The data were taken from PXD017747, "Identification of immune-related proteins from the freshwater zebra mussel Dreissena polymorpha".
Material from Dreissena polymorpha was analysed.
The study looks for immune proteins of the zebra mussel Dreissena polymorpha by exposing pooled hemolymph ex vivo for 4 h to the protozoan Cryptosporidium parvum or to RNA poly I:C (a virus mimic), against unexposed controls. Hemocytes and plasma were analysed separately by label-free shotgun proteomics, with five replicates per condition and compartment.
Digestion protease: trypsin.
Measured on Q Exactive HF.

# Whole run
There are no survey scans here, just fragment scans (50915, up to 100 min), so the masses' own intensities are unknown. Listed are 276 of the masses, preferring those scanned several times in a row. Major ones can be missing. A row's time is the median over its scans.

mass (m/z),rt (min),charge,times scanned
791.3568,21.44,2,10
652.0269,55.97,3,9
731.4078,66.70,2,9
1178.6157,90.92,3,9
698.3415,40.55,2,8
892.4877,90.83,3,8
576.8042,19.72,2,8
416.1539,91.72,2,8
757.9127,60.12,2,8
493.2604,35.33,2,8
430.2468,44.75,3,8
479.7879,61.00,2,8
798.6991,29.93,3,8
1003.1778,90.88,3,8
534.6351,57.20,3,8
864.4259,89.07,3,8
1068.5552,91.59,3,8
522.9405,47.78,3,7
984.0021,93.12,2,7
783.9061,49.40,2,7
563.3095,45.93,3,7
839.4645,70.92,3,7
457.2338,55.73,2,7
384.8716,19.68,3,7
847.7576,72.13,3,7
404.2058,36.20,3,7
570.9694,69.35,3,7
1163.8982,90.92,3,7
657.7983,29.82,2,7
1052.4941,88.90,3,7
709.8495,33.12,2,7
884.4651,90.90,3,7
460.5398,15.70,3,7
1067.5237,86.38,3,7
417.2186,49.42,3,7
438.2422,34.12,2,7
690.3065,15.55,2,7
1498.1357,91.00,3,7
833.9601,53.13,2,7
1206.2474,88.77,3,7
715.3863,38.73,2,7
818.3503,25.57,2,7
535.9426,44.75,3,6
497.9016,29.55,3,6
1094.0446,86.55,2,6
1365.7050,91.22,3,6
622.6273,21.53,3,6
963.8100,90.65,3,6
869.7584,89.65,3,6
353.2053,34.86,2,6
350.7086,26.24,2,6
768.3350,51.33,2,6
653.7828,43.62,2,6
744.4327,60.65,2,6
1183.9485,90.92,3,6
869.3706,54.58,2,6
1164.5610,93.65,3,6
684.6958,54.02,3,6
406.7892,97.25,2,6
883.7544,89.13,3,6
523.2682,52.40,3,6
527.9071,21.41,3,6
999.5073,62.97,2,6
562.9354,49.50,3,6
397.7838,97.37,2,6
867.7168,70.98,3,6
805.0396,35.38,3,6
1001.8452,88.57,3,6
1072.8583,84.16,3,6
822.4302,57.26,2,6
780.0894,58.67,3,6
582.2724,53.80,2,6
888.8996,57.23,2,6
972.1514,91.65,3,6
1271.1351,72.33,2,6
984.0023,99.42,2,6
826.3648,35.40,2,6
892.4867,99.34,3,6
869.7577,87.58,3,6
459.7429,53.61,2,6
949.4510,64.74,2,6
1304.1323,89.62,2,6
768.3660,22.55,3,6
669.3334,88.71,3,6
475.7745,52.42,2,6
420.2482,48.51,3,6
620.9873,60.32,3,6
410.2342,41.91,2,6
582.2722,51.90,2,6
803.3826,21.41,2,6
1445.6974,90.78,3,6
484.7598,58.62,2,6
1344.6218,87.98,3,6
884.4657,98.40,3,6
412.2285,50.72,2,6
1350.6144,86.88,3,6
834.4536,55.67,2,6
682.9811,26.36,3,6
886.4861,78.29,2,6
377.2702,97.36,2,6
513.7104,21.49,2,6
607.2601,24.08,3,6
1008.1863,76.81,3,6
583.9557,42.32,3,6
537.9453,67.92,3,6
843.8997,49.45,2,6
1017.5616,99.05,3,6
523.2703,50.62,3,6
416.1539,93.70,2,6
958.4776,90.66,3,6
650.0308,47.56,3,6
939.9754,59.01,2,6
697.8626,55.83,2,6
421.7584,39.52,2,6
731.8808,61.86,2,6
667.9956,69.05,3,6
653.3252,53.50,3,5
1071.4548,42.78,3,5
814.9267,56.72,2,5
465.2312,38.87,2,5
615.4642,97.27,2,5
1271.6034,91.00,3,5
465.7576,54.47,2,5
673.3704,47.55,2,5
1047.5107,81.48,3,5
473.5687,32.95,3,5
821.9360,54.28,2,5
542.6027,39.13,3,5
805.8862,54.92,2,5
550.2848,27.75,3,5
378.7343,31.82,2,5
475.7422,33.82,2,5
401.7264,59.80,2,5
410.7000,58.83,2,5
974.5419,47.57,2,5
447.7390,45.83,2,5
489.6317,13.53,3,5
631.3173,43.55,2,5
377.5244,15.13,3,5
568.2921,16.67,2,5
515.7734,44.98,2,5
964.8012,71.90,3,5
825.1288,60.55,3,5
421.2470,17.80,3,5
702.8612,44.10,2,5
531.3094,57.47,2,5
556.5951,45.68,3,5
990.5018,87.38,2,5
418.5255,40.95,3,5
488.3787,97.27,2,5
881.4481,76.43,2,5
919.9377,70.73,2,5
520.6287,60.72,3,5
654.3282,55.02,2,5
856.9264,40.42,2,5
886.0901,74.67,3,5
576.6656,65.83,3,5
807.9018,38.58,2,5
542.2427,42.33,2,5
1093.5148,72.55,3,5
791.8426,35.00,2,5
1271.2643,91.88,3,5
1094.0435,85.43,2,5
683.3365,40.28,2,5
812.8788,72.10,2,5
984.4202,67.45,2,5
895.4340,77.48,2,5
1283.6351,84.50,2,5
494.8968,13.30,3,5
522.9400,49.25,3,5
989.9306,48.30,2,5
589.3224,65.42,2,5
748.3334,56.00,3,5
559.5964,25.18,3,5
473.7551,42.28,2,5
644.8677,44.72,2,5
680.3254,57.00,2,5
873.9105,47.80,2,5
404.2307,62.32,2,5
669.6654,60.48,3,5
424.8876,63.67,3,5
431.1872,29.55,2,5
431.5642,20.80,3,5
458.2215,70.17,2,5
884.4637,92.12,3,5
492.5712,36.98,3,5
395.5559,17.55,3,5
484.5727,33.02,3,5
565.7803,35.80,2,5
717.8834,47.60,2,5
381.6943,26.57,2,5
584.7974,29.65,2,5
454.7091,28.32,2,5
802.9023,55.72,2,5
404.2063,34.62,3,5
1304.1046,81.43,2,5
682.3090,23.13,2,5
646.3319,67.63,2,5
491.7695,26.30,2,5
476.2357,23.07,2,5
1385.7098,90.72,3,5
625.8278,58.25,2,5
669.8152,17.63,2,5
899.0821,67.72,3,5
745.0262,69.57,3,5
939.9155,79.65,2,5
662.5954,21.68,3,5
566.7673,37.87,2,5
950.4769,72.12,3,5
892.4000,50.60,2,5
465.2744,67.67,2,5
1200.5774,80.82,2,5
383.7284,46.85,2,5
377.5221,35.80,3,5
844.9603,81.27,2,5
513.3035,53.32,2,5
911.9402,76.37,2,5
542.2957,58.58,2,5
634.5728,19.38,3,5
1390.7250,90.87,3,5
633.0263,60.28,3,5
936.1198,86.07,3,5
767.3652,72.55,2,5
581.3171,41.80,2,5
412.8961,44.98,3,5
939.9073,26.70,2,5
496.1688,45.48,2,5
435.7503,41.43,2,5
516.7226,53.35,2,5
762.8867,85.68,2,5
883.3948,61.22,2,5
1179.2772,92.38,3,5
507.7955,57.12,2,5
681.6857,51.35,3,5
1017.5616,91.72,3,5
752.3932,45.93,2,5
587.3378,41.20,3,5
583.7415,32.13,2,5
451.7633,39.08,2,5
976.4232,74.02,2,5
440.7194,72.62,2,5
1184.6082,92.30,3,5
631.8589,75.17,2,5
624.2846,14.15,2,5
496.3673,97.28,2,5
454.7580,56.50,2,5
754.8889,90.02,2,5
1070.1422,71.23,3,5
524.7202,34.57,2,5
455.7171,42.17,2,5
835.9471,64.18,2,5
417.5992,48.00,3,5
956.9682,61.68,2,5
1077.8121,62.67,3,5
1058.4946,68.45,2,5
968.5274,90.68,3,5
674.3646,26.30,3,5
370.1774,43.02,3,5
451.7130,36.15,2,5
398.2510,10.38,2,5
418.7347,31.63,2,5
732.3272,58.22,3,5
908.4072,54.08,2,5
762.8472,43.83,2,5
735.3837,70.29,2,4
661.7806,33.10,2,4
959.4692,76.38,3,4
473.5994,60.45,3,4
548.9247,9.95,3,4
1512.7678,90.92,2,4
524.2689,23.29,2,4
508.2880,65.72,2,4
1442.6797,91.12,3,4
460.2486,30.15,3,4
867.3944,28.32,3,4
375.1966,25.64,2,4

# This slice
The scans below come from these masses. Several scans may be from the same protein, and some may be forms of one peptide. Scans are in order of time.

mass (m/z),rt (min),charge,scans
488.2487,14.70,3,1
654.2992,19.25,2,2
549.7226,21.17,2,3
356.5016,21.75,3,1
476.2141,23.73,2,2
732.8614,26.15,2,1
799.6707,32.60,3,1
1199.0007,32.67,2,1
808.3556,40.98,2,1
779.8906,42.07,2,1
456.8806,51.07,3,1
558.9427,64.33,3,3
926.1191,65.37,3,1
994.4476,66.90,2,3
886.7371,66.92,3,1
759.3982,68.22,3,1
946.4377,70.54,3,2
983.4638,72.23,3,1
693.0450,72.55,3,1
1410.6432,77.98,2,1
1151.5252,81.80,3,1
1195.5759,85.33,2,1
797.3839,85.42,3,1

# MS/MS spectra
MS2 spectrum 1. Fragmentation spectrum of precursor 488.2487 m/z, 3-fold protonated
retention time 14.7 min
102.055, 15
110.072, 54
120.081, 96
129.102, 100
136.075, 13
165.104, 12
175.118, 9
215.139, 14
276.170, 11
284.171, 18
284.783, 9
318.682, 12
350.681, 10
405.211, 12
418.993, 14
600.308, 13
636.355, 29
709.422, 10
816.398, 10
Fragment ions: no assignments
Candidates, best first: none found

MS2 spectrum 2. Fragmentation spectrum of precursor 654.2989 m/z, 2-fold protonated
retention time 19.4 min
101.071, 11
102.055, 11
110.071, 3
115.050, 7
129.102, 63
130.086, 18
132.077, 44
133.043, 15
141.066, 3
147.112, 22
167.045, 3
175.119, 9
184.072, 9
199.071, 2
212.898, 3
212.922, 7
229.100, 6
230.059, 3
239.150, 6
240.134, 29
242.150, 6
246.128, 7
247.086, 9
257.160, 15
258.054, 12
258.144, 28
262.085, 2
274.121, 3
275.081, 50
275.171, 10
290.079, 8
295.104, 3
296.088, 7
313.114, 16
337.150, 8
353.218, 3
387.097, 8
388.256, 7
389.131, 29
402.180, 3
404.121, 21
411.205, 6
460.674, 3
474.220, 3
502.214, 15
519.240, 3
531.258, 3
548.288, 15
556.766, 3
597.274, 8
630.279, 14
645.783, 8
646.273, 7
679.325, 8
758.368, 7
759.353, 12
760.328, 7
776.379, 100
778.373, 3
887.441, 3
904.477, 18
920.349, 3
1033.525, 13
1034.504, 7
Fragment ions:
y1	147.112
y2	275.171
y3	388.256
y4	548.288
y5	679.325
y6	776.379
y7	904.477
y8	1033.525
y9^2	597.274
b2	275.081
b3	404.121
b7	920.349
b7^2	460.674
y1-H2O	129.102
y1-NH3	130.086
y2-H2O	257.160
y2-NH3	258.144
y4-NH3	531.258
y6-NH3	759.353
y7-NH3	887.441
b2-NH3	258.054
b3-NH3	387.097
a2	247.086
p-NH3^2	645.783
internal-PM	229.100
internal-LQ	242.150
internal-C(+57.02)L-CO	246.128
internal-C(+57.02)E-CO	262.085
internal-C(+57.02)L	274.121
internal-C(+57.02)E	290.079
internal-PMC(+57.02)	389.131
internal-C(+57.02)LQ	402.180
internal-PMC(+57.02)L	502.214
imm(Q)	101.071
imm(E)	102.055
imm(C(cam))	133.043
Candidates, best first: {"NC(+57.02)EKPMC(+57.02)LQK": "99%"}

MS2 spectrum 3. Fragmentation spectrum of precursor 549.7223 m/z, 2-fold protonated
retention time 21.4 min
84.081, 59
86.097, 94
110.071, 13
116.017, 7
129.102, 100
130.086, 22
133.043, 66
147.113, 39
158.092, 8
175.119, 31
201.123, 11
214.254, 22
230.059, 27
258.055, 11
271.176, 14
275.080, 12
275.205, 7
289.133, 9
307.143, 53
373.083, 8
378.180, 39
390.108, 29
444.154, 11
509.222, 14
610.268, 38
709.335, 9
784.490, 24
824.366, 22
Fragment ions:
y1	147.113
y2	307.143
y3	378.180
y4	509.222
y5	610.268
y6	709.335
y7	824.366
b2	275.080
b3	390.108
y1-H2O	129.102
y1-NH3	130.086
y2-H2O	289.133
b2-NH3	258.055
b3-NH3	373.083
a1	133.043
internal-VT	201.123
imm(K-NH3)	84.081
Candidates, best first: {"C(+57.02)NDVTMAC(+57.02)K": "99%"}

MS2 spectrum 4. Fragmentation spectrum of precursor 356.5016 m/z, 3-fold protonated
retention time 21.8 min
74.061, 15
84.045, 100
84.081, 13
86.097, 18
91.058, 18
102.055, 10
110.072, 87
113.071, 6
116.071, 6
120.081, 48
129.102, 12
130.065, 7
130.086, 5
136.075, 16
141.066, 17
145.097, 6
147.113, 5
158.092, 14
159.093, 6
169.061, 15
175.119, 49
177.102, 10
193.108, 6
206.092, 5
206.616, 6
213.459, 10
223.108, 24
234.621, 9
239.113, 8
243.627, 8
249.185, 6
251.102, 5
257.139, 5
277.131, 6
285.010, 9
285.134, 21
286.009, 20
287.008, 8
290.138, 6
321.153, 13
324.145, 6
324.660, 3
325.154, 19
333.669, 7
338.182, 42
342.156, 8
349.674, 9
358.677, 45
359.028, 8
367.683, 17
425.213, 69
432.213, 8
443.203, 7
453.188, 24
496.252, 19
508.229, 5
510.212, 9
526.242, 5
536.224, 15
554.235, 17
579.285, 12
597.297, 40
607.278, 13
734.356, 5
Fragment ions:
y1	175.119
y2	338.182
y3	425.213
y4	496.252
y5	597.297
y6	734.356
y6^2	367.683
y1-NH3	158.092
y2-NH3	321.153
y5-H2O	579.285
y6-H2O^2	358.677
y7-H2O^2	432.213
b2-H2O	169.061
b4-H2O	453.188
b5-H2O	554.235
a1	102.055
internal-SY-CO	223.108
internal-HT	239.113
internal-SY	251.102
internal-FH-CO	257.139
internal-FH	285.134
internal-GFH	342.156
internal-GFHT	443.203
imm(T)	74.061
imm(E-H2O)	84.045
imm(H)	110.072
imm(F)	120.081
imm(Y)	136.075
Candidates, best first: {"EGFHTASYR": "99%"}

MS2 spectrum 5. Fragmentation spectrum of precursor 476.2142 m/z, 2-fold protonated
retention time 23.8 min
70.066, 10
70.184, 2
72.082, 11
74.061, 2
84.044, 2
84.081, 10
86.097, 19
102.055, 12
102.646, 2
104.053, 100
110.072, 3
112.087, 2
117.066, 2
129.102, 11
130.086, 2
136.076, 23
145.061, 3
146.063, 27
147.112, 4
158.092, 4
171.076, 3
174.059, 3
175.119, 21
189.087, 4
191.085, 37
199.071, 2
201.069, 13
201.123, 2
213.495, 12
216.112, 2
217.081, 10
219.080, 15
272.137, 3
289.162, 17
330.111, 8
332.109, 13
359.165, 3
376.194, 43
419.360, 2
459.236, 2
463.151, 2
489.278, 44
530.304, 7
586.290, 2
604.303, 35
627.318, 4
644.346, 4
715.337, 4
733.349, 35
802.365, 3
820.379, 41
Fragment ions:
y1	175.119
y3	289.162
y4	376.194
y5	489.278
y6	604.303
y7	733.349
y8	820.379
b2	219.080
b4	463.151
y1-NH3	158.092
y3-NH3	272.137
y4-NH3	359.165
y6-H2O	586.290
y7-H2O	715.337
y8-H2O	802.365
b2-H2O	201.069
b3-H2O	330.111
a2	191.085
internal-SG-CO	117.066
internal-SG	145.061
internal-SE-CO	189.087
internal-SE-H2O	199.071
internal-LS	201.123
internal-SE	217.081
internal-SED	332.109
imm(E-H2O)	84.044
imm(L/I)	86.097
imm(E)	102.055
imm(M)	104.053
imm(R-NH3)	112.087
Candidates, best first: {"MSEDLSGGR": "99%"}

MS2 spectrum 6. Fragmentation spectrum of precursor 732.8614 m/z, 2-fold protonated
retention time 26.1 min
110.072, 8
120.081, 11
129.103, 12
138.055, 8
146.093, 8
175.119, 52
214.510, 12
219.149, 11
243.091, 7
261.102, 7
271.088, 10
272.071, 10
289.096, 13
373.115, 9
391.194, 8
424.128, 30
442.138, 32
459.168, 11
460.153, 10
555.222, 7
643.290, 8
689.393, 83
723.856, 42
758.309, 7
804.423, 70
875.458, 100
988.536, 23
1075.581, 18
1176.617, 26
Fragment ions:
y1	175.119
y3	391.194
y6	689.393
y7	804.423
y8	875.458
y9	988.536
y10	1075.581
y11	1176.617
b2	289.096
b2-H2O	271.088
b2-NH3	272.071
b3-NH3	373.115
b4-H2O	459.168
b4-NH3	460.153
b6-H2O	643.290
b7-H2O	758.309
a2	261.102
p-H2O^2	723.856
Candidates, best first: {"QC(+57.02)TSIAN(+0.98)GKITDR": "99%"}

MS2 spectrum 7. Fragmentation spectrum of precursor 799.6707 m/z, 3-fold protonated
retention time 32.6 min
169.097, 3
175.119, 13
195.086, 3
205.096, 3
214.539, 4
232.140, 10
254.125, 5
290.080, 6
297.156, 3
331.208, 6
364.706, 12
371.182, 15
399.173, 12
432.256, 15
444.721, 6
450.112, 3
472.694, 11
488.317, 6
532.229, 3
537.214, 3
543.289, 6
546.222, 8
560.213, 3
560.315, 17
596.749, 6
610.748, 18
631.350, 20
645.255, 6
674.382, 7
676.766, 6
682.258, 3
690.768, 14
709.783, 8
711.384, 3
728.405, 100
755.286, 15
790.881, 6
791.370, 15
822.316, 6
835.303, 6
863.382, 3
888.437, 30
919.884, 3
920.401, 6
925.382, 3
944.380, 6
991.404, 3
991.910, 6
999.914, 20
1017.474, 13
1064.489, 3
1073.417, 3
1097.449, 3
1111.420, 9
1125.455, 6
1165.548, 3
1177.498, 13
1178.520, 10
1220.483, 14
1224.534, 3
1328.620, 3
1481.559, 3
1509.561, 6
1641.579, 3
Fragment ions:
y1	175.119
y2	232.140
y3	331.208
y4	432.256
y5	560.315
y6	631.350
y7	728.405
y7^2	364.706
y8	888.437
y8^2	444.721
y9	1017.474
y10	1177.498
y15^2	919.884
y16^2	999.914
y19^2	1125.455
b2	205.096
b4	399.173
b8	944.380
b8^2	472.694
b9^2	546.222
b10	1220.483
b10^2	610.748
b11^2	690.768
b12	1509.561
b12^2	755.286
b13^2	835.303
y5-NH3	543.289
y7-NH3	711.384
y11-NH3^2	645.255
y16-NH3^2	991.404
b9-H2O^2	537.214
b11-NH3^2	682.258
a4	371.182
a12	1481.559
internal-PA	169.097
internal-GH	195.086
internal-EC(+57.02)	290.080
internal-PAQ	297.156
internal-C(+57.02)EC(+57.02)	450.112
y16-NH3^2 13C	991.910
Candidates, best first: {"FGGHC(+57.02)NRDFEC(+57.02)EC(+57.02)PAQTVGR": "99%"}

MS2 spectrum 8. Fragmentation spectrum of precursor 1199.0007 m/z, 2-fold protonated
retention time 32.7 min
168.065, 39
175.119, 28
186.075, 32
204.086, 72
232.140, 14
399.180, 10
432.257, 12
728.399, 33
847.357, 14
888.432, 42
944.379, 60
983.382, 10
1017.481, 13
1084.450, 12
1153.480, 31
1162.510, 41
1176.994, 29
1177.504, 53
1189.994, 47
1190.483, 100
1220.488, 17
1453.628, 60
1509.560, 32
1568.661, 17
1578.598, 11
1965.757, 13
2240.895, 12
The same neutral mass as scan 7, at another charge and at about the same time. Recurring here: that scan's b12, y1, y2, y4, y7, y8, y9 and y10.
Fragment ions:
y1	175.119
y2	232.140
y4	432.257
y7	728.399
y8	888.432
y9	1017.481
y10	1177.504
y12	1453.628
y13	1568.661
b4	399.180
b8	944.379
b10	1220.488
b12	1509.560
b16	1965.757
b16^2	983.382
p-H2O^2	1189.994
p-NH3^2	1190.483
Candidates, best first: {"FGGHC(+57.02)NRDFEC(+57.02)EC(+57.02)PAQTVGR": "99%"}

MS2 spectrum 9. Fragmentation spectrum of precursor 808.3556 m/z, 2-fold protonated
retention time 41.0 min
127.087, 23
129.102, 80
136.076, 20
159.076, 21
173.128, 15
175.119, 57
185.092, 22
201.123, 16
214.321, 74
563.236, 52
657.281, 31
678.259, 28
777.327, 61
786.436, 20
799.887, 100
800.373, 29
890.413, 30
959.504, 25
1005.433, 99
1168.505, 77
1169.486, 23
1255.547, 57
Fragment ions:
y1	175.119
y4	563.236
y5	678.259
y6	777.327
y7	890.413
y8	1005.433
y9	1168.505
y10	1255.547
b2	159.076
imm(Y)	136.076
Candidates, best first: {"TGTTSYDLVDNNC(+57.02)R": "99%"}

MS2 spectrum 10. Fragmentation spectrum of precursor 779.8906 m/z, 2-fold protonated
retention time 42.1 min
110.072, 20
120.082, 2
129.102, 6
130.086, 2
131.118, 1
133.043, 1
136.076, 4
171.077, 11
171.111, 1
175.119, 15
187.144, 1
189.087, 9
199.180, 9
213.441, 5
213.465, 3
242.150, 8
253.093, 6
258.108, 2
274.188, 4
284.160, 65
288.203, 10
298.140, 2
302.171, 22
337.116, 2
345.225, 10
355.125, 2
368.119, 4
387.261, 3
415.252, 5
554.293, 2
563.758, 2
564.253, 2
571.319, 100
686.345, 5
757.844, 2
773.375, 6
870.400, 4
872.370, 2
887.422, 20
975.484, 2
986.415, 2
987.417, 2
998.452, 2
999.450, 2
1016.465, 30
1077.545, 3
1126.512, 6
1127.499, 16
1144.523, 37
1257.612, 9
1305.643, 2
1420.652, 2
Fragment ions:
y1	175.119
y2	274.188
y3	345.225
y5	571.319
y6	686.345
y7	773.375
y8	887.422
y9	1016.465
y10	1144.523
y11	1257.612
b2	189.087
b3	302.171
b4	415.252
y5-NH3	554.293
y8-NH3	870.400
y9-H2O	998.452
y9-NH3	999.450
y10-H2O	1126.512
y10-NH3	1127.499
y10-H2O^2	563.758
y10-NH3^2	564.253
b2-H2O	171.077
b3-H2O	284.160
a4	387.261
internal-AV	171.111
internal-IQ	242.150
internal-QE	258.108
internal-PEA	298.140
Candidates, best first: {"STLIQENSDPEAVR": "99%"}

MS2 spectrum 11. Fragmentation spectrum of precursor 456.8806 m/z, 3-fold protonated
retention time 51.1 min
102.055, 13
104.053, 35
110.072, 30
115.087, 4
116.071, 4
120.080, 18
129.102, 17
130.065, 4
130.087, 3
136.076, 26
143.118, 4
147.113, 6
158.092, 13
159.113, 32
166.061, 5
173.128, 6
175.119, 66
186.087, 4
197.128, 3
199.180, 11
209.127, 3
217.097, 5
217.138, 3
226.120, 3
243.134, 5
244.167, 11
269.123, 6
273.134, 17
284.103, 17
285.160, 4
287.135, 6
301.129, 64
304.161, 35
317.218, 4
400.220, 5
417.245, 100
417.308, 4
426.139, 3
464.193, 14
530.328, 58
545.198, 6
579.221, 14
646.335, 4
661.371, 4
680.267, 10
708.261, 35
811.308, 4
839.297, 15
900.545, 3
Fragment ions:
y1	175.119
y2	304.161
y3	417.245
y3^2	209.127
y4	530.328
y5	661.371
b2	301.129
b3	464.193
b4	579.221
b5	708.261
b6	839.297
y1-NH3	158.092
y2-NH3	287.135
y3-NH3	400.220
a2	273.134
a5	680.267
a6	811.308
internal-LE	243.134
internal-HYDE	545.198
imm(E)	102.055
imm(M)	104.053
imm(H)	110.072
imm(Y)	136.076
Candidates, best first: {"YHYDEMLLER": "75%", "another sequence or form": "25%"}

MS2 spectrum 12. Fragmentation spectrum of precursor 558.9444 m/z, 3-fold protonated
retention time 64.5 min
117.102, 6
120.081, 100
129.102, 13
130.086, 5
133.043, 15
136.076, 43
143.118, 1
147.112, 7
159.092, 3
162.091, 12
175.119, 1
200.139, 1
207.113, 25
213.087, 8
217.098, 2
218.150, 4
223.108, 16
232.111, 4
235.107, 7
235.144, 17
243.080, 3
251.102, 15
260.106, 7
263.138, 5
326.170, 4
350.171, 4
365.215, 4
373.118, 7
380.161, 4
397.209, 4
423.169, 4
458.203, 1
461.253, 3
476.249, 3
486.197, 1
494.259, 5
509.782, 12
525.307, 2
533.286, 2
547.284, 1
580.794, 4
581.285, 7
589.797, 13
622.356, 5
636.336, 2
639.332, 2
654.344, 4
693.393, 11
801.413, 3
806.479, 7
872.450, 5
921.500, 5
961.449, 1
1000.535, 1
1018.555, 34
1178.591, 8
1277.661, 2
Fragment ions:
y1	147.112
y2	218.150
y3	365.215
y4	494.259
y5	622.356
y6	693.393
y7	806.479
y8	921.500
y8^2	461.253
y9	1018.555
y9^2	509.782
y10	1178.591
y10^2	589.797
y11	1277.661
y11^2	639.332
b2	235.107
y1-H2O	129.102
y1-NH3	130.086
y2-H2O	200.139
y4-H2O	476.249
y9-H2O	1000.535
y10-H2O^2	580.794
y10-NH3^2	581.285
b2-H2O	217.098
b3-H2O	380.161
a2	207.113
internal-PD	213.087
internal-SY-CO	223.108
internal-VC(+57.02)-CO	232.111
internal-YV-CO	235.144
internal-SY	251.102
internal-VC(+57.02)	260.106
internal-YV	263.138
internal-PDI	326.170
internal-SYV	350.171
internal-C(+57.02)PD	373.118
internal-PDIA	397.209
internal-YVC(+57.02)	423.169
internal-PDIAKE	654.344
imm(F)	120.081
imm(C(cam))	133.043
imm(Y)	136.076
Candidates, best first: {"FSYVC(+57.02)PDIAKEFAK": "99%"}

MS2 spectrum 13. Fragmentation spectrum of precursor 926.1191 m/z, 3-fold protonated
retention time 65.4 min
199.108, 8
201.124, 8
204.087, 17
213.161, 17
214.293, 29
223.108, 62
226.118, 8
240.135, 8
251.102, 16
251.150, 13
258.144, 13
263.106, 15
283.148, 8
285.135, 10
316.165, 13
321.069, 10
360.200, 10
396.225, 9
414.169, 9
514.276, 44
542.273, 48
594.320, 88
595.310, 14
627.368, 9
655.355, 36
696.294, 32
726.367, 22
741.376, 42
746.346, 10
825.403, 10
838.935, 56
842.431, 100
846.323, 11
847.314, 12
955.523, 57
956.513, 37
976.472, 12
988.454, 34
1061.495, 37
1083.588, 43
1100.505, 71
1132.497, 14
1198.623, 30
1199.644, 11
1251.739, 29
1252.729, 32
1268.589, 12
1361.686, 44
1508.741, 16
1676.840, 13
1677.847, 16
Fragment ions:
y3	360.200
y5	594.320
y6	741.376
y7	842.431
y8	955.523
y9	1083.588
y10	1198.623
y11	1361.686
y12	1508.741
y14	1676.840
y14^2	838.935
y19^2	1061.495
b3	258.144
b5	542.273
b6	655.355
b11	1100.505
b13	1268.589
y7-NH3	825.403
b3-H2O	240.135
a5	514.276
internal-VT	201.124
internal-HI	251.150
internal-FH	285.135
internal-PAF	316.165
y14 13C	1677.847
Candidates, best first: {"GVTFHIGDSADPAFYDKLTFPHGQR": "99%"}

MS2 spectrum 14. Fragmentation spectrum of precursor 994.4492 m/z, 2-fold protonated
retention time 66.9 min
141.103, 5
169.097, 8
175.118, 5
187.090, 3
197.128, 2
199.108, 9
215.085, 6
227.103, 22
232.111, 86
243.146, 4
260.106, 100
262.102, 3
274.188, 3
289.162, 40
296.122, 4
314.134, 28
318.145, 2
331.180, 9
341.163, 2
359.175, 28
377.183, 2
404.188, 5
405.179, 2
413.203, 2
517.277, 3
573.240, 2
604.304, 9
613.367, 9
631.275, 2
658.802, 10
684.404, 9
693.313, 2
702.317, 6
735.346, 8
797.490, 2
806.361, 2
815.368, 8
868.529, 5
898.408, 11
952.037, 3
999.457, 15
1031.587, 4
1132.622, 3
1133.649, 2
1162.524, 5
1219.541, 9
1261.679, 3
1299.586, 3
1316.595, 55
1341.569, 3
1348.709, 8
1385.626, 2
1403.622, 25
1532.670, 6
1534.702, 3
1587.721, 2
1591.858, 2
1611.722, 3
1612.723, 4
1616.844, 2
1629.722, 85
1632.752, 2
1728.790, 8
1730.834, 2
Fragment ions:
y1	175.118
y3	289.162
y4	404.188
y5	517.277
y6	604.304
y7	735.346
y8	898.408
y9	999.457
y10	1162.524
y11	1219.541
y12	1316.595
y12^2	658.802
y13	1403.622
y13^2	702.317
y14	1532.670
y15	1629.722
y15^2	815.368
y16	1728.790
b2	260.106
b3	359.175
y13-H2O	1385.626
y13-H2O^2	693.313
y15-H2O	1611.722
y15-H2O^2	806.361
b3-H2O	341.163
a2	232.111
a3	331.180
internal-VP	197.128
internal-PE-CO	199.108
internal-PE	227.103
internal-PES-H2O	296.122
internal-PES	314.134
internal-PGY	318.145
internal-SPGY	405.179
internal-VPES	413.203
internal-PESPGY	631.275
y15-H2O 13C	1612.723
Candidates, best first: {"C(+57.02)VVPESPGYTYMSLDGGR": "99%"}

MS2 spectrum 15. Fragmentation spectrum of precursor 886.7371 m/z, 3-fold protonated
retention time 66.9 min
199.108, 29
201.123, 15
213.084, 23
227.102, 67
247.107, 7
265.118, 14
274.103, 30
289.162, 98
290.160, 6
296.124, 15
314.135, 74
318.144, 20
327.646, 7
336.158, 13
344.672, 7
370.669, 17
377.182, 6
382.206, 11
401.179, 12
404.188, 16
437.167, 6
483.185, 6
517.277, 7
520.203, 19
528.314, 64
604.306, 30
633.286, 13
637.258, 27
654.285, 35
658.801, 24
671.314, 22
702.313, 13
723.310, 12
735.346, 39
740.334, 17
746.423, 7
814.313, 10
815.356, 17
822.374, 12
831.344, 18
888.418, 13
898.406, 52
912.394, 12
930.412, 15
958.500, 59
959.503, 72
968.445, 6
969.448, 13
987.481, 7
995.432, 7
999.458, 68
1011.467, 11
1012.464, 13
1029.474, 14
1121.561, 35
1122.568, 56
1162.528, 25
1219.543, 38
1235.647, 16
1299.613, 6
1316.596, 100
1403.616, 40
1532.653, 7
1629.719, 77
Against scan 14, the neutral mass is about 670.31 Da heavier. Shared peaks include that scan's y11, y12, y12^2, y13, y13^2, y14, y15 and y15^2. Shifted by that mass: scan 14's b2 to 930.412 (b7 here), b3 to 1029.474 (b8 here).
Fragment ions:
y3	289.162
y4	404.188
y5	517.277
y6	604.306
y7	735.346
y8	898.406
y9	999.458
y10	1162.528
y11	1219.543
y12	1316.596
y12^2	658.801
y13	1403.616
y13^2	702.313
y14	1532.653
y15	1629.719
y15^2	815.356
b5	671.314
b5^2	336.158
b6	831.344
b7	930.412
b8	1029.474
b4-NH3	483.185
b5-NH3	654.285
b5-NH3^2	327.646
b6-NH3	814.313
b7-H2O	912.394
b8-H2O	1011.467
b8-NH3	1012.464
b13-NH3^2	740.334
internal-PE-CO	199.108
internal-SL	201.123
internal-PE	227.102
internal-YT-H2O	247.107
internal-YT	265.118
internal-PES-H2O	296.124
internal-PES	314.135
internal-PGY	318.144
Candidates, best first: {"QEQNK(+43.01)C(+57.02)VVPESPGYTYMSLDGGR": "90%"}

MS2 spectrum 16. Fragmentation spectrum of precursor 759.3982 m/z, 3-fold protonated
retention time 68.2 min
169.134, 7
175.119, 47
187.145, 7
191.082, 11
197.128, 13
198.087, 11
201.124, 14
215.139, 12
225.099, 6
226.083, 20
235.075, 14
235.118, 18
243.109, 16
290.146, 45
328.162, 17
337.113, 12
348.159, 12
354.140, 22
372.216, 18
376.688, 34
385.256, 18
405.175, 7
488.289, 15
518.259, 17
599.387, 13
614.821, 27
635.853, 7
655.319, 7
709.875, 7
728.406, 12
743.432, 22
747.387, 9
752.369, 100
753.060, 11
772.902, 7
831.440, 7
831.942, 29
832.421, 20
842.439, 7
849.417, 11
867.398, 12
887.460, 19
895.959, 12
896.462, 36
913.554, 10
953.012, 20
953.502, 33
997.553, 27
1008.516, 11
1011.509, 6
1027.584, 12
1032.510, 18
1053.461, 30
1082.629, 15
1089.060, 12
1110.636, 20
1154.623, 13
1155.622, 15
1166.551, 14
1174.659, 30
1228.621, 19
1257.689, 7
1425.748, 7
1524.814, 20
Fragment ions:
y1	175.119
y2	290.146
y3	405.175
y4	518.259
y5	655.319
y5^2	328.162
y6	752.369
y6^2	376.688
y7	867.398
y9	1053.461
y10	1166.551
y16^2	953.502
y19^2	1089.060
b9	997.553
b10	1110.636
b14	1524.814
Candidates, best first: {"VGVDIRPPYILGEDPHLDDR": "90%"}

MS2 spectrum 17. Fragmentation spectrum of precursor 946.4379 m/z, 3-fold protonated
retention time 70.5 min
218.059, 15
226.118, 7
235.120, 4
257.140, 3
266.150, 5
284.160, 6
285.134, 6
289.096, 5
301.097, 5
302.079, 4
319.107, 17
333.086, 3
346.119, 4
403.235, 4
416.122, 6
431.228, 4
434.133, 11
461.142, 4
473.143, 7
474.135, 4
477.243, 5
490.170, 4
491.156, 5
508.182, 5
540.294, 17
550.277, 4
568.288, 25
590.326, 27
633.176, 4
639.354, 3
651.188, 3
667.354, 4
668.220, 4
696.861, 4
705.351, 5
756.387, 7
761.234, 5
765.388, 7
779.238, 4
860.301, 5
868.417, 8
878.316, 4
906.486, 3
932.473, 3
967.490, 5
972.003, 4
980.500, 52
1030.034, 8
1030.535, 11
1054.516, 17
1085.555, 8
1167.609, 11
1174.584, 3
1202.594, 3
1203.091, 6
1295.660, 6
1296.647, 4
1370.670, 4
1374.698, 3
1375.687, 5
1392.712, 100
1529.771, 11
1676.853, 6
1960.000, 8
Fragment ions:
y4	477.243
y5	590.326
y6	705.351
y7	868.417
y8	967.490
y9	1054.516
y10	1167.609
y11	1295.660
y12	1392.712
y12^2	696.861
y13	1529.771
y13^2	765.388
y14	1676.853
y17	1960.000
y17^2	980.500
y18^2	1030.034
y21^2	1202.594
b2	218.059
b3	319.107
b4	434.133
b5	491.156
b6	651.188
b7	779.238
b8	878.316
y12-H2O	1374.698
y12-NH3	1375.687
y13-H2O^2	756.387
y19-NH3^2	1085.555
b3-H2O	301.097
b4-H2O	416.122
b5-H2O	473.143
b6-H2O	633.176
b7-H2O	761.234
b8-H2O	860.301
internal-PQ	226.118
internal-HP	235.120
internal-FH-CO	257.140
internal-VPS-H2O	266.150
internal-VPS	284.160
internal-FH	285.134
internal-C(+57.02)Q	289.096
internal-DGC(+57.02)	333.086
internal-GC(+57.02)Q	346.119
internal-PSVF	431.228
internal-DGC(+57.02)Q	461.142
internal-PSVFH	568.288
y18^2 13C	1030.535
y21^2 13C	1203.091
Candidates, best first: {"C(+57.02)GTDGC(+57.02)QVPSVFHPQLSVYDISSQR": "99%"}

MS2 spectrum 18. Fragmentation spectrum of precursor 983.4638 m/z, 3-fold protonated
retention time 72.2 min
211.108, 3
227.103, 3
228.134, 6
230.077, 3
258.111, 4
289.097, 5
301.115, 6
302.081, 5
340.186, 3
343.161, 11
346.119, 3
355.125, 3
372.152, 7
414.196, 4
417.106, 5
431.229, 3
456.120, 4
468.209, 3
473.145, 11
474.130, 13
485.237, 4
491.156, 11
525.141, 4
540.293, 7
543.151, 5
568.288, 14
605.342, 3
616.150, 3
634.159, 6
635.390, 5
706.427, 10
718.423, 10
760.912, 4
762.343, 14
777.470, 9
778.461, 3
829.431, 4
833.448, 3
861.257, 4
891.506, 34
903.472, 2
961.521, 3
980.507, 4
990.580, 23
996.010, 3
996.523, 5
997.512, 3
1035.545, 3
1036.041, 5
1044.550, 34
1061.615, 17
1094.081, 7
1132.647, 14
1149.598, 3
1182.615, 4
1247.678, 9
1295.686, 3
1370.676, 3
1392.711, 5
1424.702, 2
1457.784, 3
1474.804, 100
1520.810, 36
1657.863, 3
Fragment ions:
y5	605.342
y6	718.423
y7	833.448
y8	996.523
y10	1182.615
y11	1295.686
y13	1520.810
y13^2	760.912
y14	1657.863
y14^2	829.431
y17^2	996.010
y18^2	1044.550
y19^2	1094.081
b3	302.081
b4	417.106
b5	474.130
b6	634.159
y18-H2O^2	1035.545
y18-NH3^2	1036.041
y20-NH3^2	1149.598
b5-H2O	456.120
b6-H2O	616.150
internal-GC(+57.02)Q	346.119
internal-PSVF	431.229
internal-PSVFH	568.288
Candidates, best first: {"C(+39.99)GTDGC(+57.02)QVPSVFHPQLSVYDISSQRK": "70%", "another sequence or form": "30%"}

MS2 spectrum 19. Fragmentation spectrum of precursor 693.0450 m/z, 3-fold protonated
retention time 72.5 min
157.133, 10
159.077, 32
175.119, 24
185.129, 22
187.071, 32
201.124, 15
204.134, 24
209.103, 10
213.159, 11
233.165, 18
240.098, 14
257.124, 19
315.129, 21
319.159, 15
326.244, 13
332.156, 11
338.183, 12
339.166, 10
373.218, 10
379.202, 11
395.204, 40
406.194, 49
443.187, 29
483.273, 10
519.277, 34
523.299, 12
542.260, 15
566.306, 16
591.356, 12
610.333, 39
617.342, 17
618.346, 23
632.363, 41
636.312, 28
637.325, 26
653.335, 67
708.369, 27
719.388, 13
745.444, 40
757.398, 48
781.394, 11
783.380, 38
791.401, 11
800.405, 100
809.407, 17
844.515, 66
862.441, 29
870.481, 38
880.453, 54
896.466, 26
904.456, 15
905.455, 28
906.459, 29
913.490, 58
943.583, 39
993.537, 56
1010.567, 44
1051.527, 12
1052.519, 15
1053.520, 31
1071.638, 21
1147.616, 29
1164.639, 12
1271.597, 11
Fragment ions: no assignments
Candidates, best first: none found

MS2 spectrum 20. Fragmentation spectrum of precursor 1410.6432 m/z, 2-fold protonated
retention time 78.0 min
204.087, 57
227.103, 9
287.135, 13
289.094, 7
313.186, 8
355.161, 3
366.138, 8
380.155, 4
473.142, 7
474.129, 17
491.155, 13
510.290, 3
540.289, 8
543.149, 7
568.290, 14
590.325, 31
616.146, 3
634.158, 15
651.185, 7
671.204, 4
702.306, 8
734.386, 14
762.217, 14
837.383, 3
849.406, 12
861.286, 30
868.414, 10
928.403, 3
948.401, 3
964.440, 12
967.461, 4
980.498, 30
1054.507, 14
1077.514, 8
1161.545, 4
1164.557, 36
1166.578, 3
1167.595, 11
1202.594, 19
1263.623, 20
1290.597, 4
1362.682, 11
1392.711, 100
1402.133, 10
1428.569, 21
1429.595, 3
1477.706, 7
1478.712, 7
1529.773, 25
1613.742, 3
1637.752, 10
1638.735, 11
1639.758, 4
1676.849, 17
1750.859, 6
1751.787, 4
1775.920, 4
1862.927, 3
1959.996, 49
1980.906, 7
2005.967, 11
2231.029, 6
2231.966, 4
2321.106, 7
Compared with scan 17, the neutral mass is about 17.02 Da lighter. Recurring here: scan 17's y9, y10, y12, y13, y14, y17, y17^2 and y21^2. Shifted by that mass: that scan's b5 to 474.129, b6 to 634.158, b7 to 762.217, b8 to 861.286.
Fragment ions:
y5	590.325
y7	868.414
y9	1054.507
y10	1167.595
y12	1392.711
y13	1529.773
y14	1676.849
y15	1775.920
y16	1862.927
y17	1959.996
y17^2	980.498
y21^2	1202.594
b5	474.129
b6	634.158
b7	762.217
b8	861.286
b13	1428.569
b6-H2O	616.146
p-NH3^2	1402.133
internal-C(+57.02)Q	289.094
internal-PSVFH	568.290
Candidates, best first: {"C(+39.99)GTDGC(+57.02)QVPSVFHPQLSVYDISSQR": "70%", "another sequence or form": "30%"}

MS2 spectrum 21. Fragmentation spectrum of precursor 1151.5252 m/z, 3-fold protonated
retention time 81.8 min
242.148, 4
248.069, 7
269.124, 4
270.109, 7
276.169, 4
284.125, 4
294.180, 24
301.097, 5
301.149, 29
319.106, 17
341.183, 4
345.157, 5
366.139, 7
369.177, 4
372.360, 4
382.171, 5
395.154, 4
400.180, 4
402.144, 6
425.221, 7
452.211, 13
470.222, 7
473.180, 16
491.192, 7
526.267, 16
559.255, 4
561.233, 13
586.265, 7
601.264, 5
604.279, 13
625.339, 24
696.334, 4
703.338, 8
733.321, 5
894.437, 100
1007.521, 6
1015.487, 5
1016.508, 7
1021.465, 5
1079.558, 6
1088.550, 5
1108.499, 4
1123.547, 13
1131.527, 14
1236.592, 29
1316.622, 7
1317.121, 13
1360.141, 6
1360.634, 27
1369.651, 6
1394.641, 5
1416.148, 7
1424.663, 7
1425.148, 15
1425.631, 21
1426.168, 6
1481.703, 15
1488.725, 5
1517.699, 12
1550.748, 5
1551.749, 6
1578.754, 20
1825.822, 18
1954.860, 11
Fragment ions:
y2	294.180
y3	425.221
y4	526.267
y5	625.339
y8	894.437
y9	1007.521
y19^2	1131.527
y21^2	1236.592
y22^2	1316.622
y23^2	1360.141
y24^2	1424.663
b5	491.192
b6	604.279
b7	733.321
y2-H2O	276.169
y24-NH3^2	1416.148
b4-H2O	402.144
b5-H2O	473.180
b6-H2O	586.265
internal-SC(+57.02)	248.069
internal-PGD	270.109
internal-ASC(+57.02)-H2O	301.097
internal-ASC(+57.02)	319.106
internal-C(+57.02)AL	345.157
internal-PGDV	369.177
internal-PGDVT	470.222
internal-PGDVTM	601.264
y22^2 13C	1317.121
y23^2 13C	1360.634
Candidates, best first: {"TASC(+57.02)ALESC(+57.02)PLGYLEEC(+57.02)RFEAIPGDVTMFK selected as M+1": "90%"}

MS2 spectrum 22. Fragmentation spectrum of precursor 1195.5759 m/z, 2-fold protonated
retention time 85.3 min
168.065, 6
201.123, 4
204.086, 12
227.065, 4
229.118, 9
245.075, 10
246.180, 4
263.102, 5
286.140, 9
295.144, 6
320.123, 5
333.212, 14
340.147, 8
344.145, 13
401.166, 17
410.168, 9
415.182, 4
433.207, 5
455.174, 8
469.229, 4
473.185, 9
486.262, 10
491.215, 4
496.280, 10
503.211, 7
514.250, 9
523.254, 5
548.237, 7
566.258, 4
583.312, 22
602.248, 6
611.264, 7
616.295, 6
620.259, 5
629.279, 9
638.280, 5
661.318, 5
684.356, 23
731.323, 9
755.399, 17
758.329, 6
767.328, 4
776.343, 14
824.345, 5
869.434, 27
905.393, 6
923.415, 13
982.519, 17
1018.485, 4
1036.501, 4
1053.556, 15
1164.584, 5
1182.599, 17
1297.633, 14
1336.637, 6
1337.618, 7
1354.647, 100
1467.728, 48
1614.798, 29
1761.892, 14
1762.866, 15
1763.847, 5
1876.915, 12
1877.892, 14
Fragment ions:
y2	246.180
y3	333.212
y4	496.280
y5	583.312
y6	684.356
y7	755.399
y8	869.434
y9	982.519
y10	1053.556
y11	1182.599
y12	1297.633
y13	1354.647
y14	1467.728
y15	1614.798
y17	1876.915
b3	286.140
b4	401.166
b5	514.250
b6	629.279
b7	776.343
b8	923.415
b9	1036.501
y11-H2O	1164.584
y13-H2O	1336.637
y13-NH3	1337.618
b6-H2O	611.264
b7-H2O	758.329
b8-H2O	905.393
b9-H2O	1018.485
internal-VE-CO	201.123
internal-ED-H2O	227.065
internal-VE	229.118
internal-ED	245.075
internal-DF	263.102
internal-FF	295.144
internal-VED	344.145
internal-DFF	410.168
internal-IGDE	415.182
internal-FIGD	433.207
internal-EDLD	473.185
internal-DLDF	491.215
internal-LDFF	523.254
Candidates, best first: {"GVEDLDFFIGDEALNATSYSVK": "99%"}

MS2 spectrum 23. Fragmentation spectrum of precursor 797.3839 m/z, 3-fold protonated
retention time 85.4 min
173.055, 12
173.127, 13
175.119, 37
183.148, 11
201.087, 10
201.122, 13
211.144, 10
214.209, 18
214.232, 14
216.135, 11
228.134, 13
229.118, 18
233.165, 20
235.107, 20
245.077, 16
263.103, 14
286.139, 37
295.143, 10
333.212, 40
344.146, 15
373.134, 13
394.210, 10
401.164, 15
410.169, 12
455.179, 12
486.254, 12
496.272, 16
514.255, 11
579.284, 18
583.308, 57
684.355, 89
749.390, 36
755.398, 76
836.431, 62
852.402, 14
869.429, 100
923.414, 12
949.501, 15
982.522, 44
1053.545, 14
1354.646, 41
The same neutral mass as scan 22, in a different charge state and at about the same time. Shared peaks include that scan's y4, y5, y6, y7, y8, y9, y10 and y13.
Fragment ions:
y3	333.212
y4	496.272
y5	583.308
y6	684.355
y7	755.398
y8	869.429
y9	982.522
y10	1053.545
y13	1354.646
b3	286.139
b4	401.164
b5	514.255
b8	923.414
y8-NH3	852.402
a5	486.254
internal-GD	173.055
internal-EA	201.087
internal-VE-CO	201.122
internal-LN	228.134
internal-VE	229.118
internal-DF-CO	235.107
internal-ED	245.077
internal-DF	263.103
internal-FF	295.143
internal-VED	344.146
internal-GDEA	373.134
internal-DFF	410.169
Candidates, best first: {"GVEDLDFFIGDEALNATSYSVK": "99%"}

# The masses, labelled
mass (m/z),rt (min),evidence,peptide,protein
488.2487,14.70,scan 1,no label,-
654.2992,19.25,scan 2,NC(+57.02)EKPMC(+57.02)LQK,Uncharacterized protein (A0A9D4FJQ2)
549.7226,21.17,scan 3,C(+57.02)NDVTMAC(+57.02)K,Uncharacterized protein (A0A9D4FJQ2)
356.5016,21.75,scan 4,EGFHTASYR,Uncharacterized protein (A0A9D4FJQ2)
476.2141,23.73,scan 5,MSEDLSGGR,Actin-related protein 3 (A0A9D4C722)
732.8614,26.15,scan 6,QC(+57.02)TSIAN(+0.98)GKITDR,Uncharacterized protein (A0A9D4FJQ2)
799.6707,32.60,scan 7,FGGHC(+57.02)NRDFEC(+57.02)EC(+57.02)PAQTVGR,Uncharacterized protein (A0A9D4FJQ2)
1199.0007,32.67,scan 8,FGGHC(+57.02)NRDFEC(+57.02)EC(+57.02)PAQTVGR,Uncharacterized protein (A0A9D4FJQ2)
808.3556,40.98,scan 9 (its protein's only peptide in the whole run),TGTTSYDLVDNNC(+57.02)R,Chitin-binding type-2 domain-containing protein (A0A9D4C2B9) (rests on one peptide)
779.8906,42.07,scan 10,STLIQENSDPEAVR,Stress-induced-phosphoprotein 1 (A0A9D4KSW9)
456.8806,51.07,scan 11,YHYDEMLLER (uncertain),-
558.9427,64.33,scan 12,FSYVC(+57.02)PDIAKEFAK,Actin-related protein 3 (A0A9D4C722)
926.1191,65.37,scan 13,GVTFHIGDSADPAFYDKLTFPHGQR,a variant or close relative of Uncharacterized protein (A0A9D4FJQ2)
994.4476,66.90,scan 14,C(+57.02)VVPESPGYTYMSLDGGR,Uncharacterized protein (A0A9D4FJQ2)
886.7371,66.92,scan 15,QEQNK(+43.01)C(+57.02)VVPESPGYTYMSLDGGR,Uncharacterized protein (A0A9D4FJQ2)
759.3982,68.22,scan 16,VGVDIRPPYILGEDPHLDDR,Laminin G domain-containing protein (A0A9D4CDQ0)
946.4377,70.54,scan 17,C(+57.02)GTDGC(+57.02)QVPSVFHPQLSVYDISSQR,a variant or close relative of Uncharacterized protein (A0A9D4FJQ2)
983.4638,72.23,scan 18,C(+39.99)GTDGC(+57.02)QVPSVFHPQLSVYDISSQRK (uncertain),"a variant or close relative of Uncharacterized protein (A0A9D4FJQ2), if the peptide is right"
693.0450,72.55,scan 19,no label,-
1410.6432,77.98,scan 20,C(+39.99)GTDGC(+57.02)QVPSVFHPQLSVYDISSQR (uncertain),"a variant or close relative of Uncharacterized protein (A0A9D4FJQ2), if the peptide is right"
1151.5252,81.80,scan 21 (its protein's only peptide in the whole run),TASC(+57.02)ALESC(+57.02)PLGYLEEC(+57.02)RFEAIPGDVTMFK selected as M+1,Chitin-binding type-2 domain-containing protein (A0A9D4C2B9) (rests on one peptide)
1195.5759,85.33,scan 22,GVEDLDFFIGDEALNATSYSVK,Actin-related protein 3 (A0A9D4C722)
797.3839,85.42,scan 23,GVEDLDFFIGDEALNATSYSVK,Actin-related protein 3 (A0A9D4C722)

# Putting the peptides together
- Scans 2, 3, 4, 6, 7, 8, 13, 14, 15 and 17: 9 peptides of Uncharacterized protein (DPMN_152533, A0A9D4FJQ2) or of its close relatives. Scans 18 and 20 may belong here too.
- Scans 5, 12, 22 and 23: 3 peptides of Actin-related protein 3 (DPMN_061012, A0A9D4C722). These scans cover residues 54-75, 231-244 and 349-357 of its 418 residues.
- Scans 9 and 21: 2 peptides of Chitin-binding type-2 domain-containing protein (DPMN_058598, A0A9D4C2B9). These scans cover residues 244-257 and 291-320 of its 565 residues.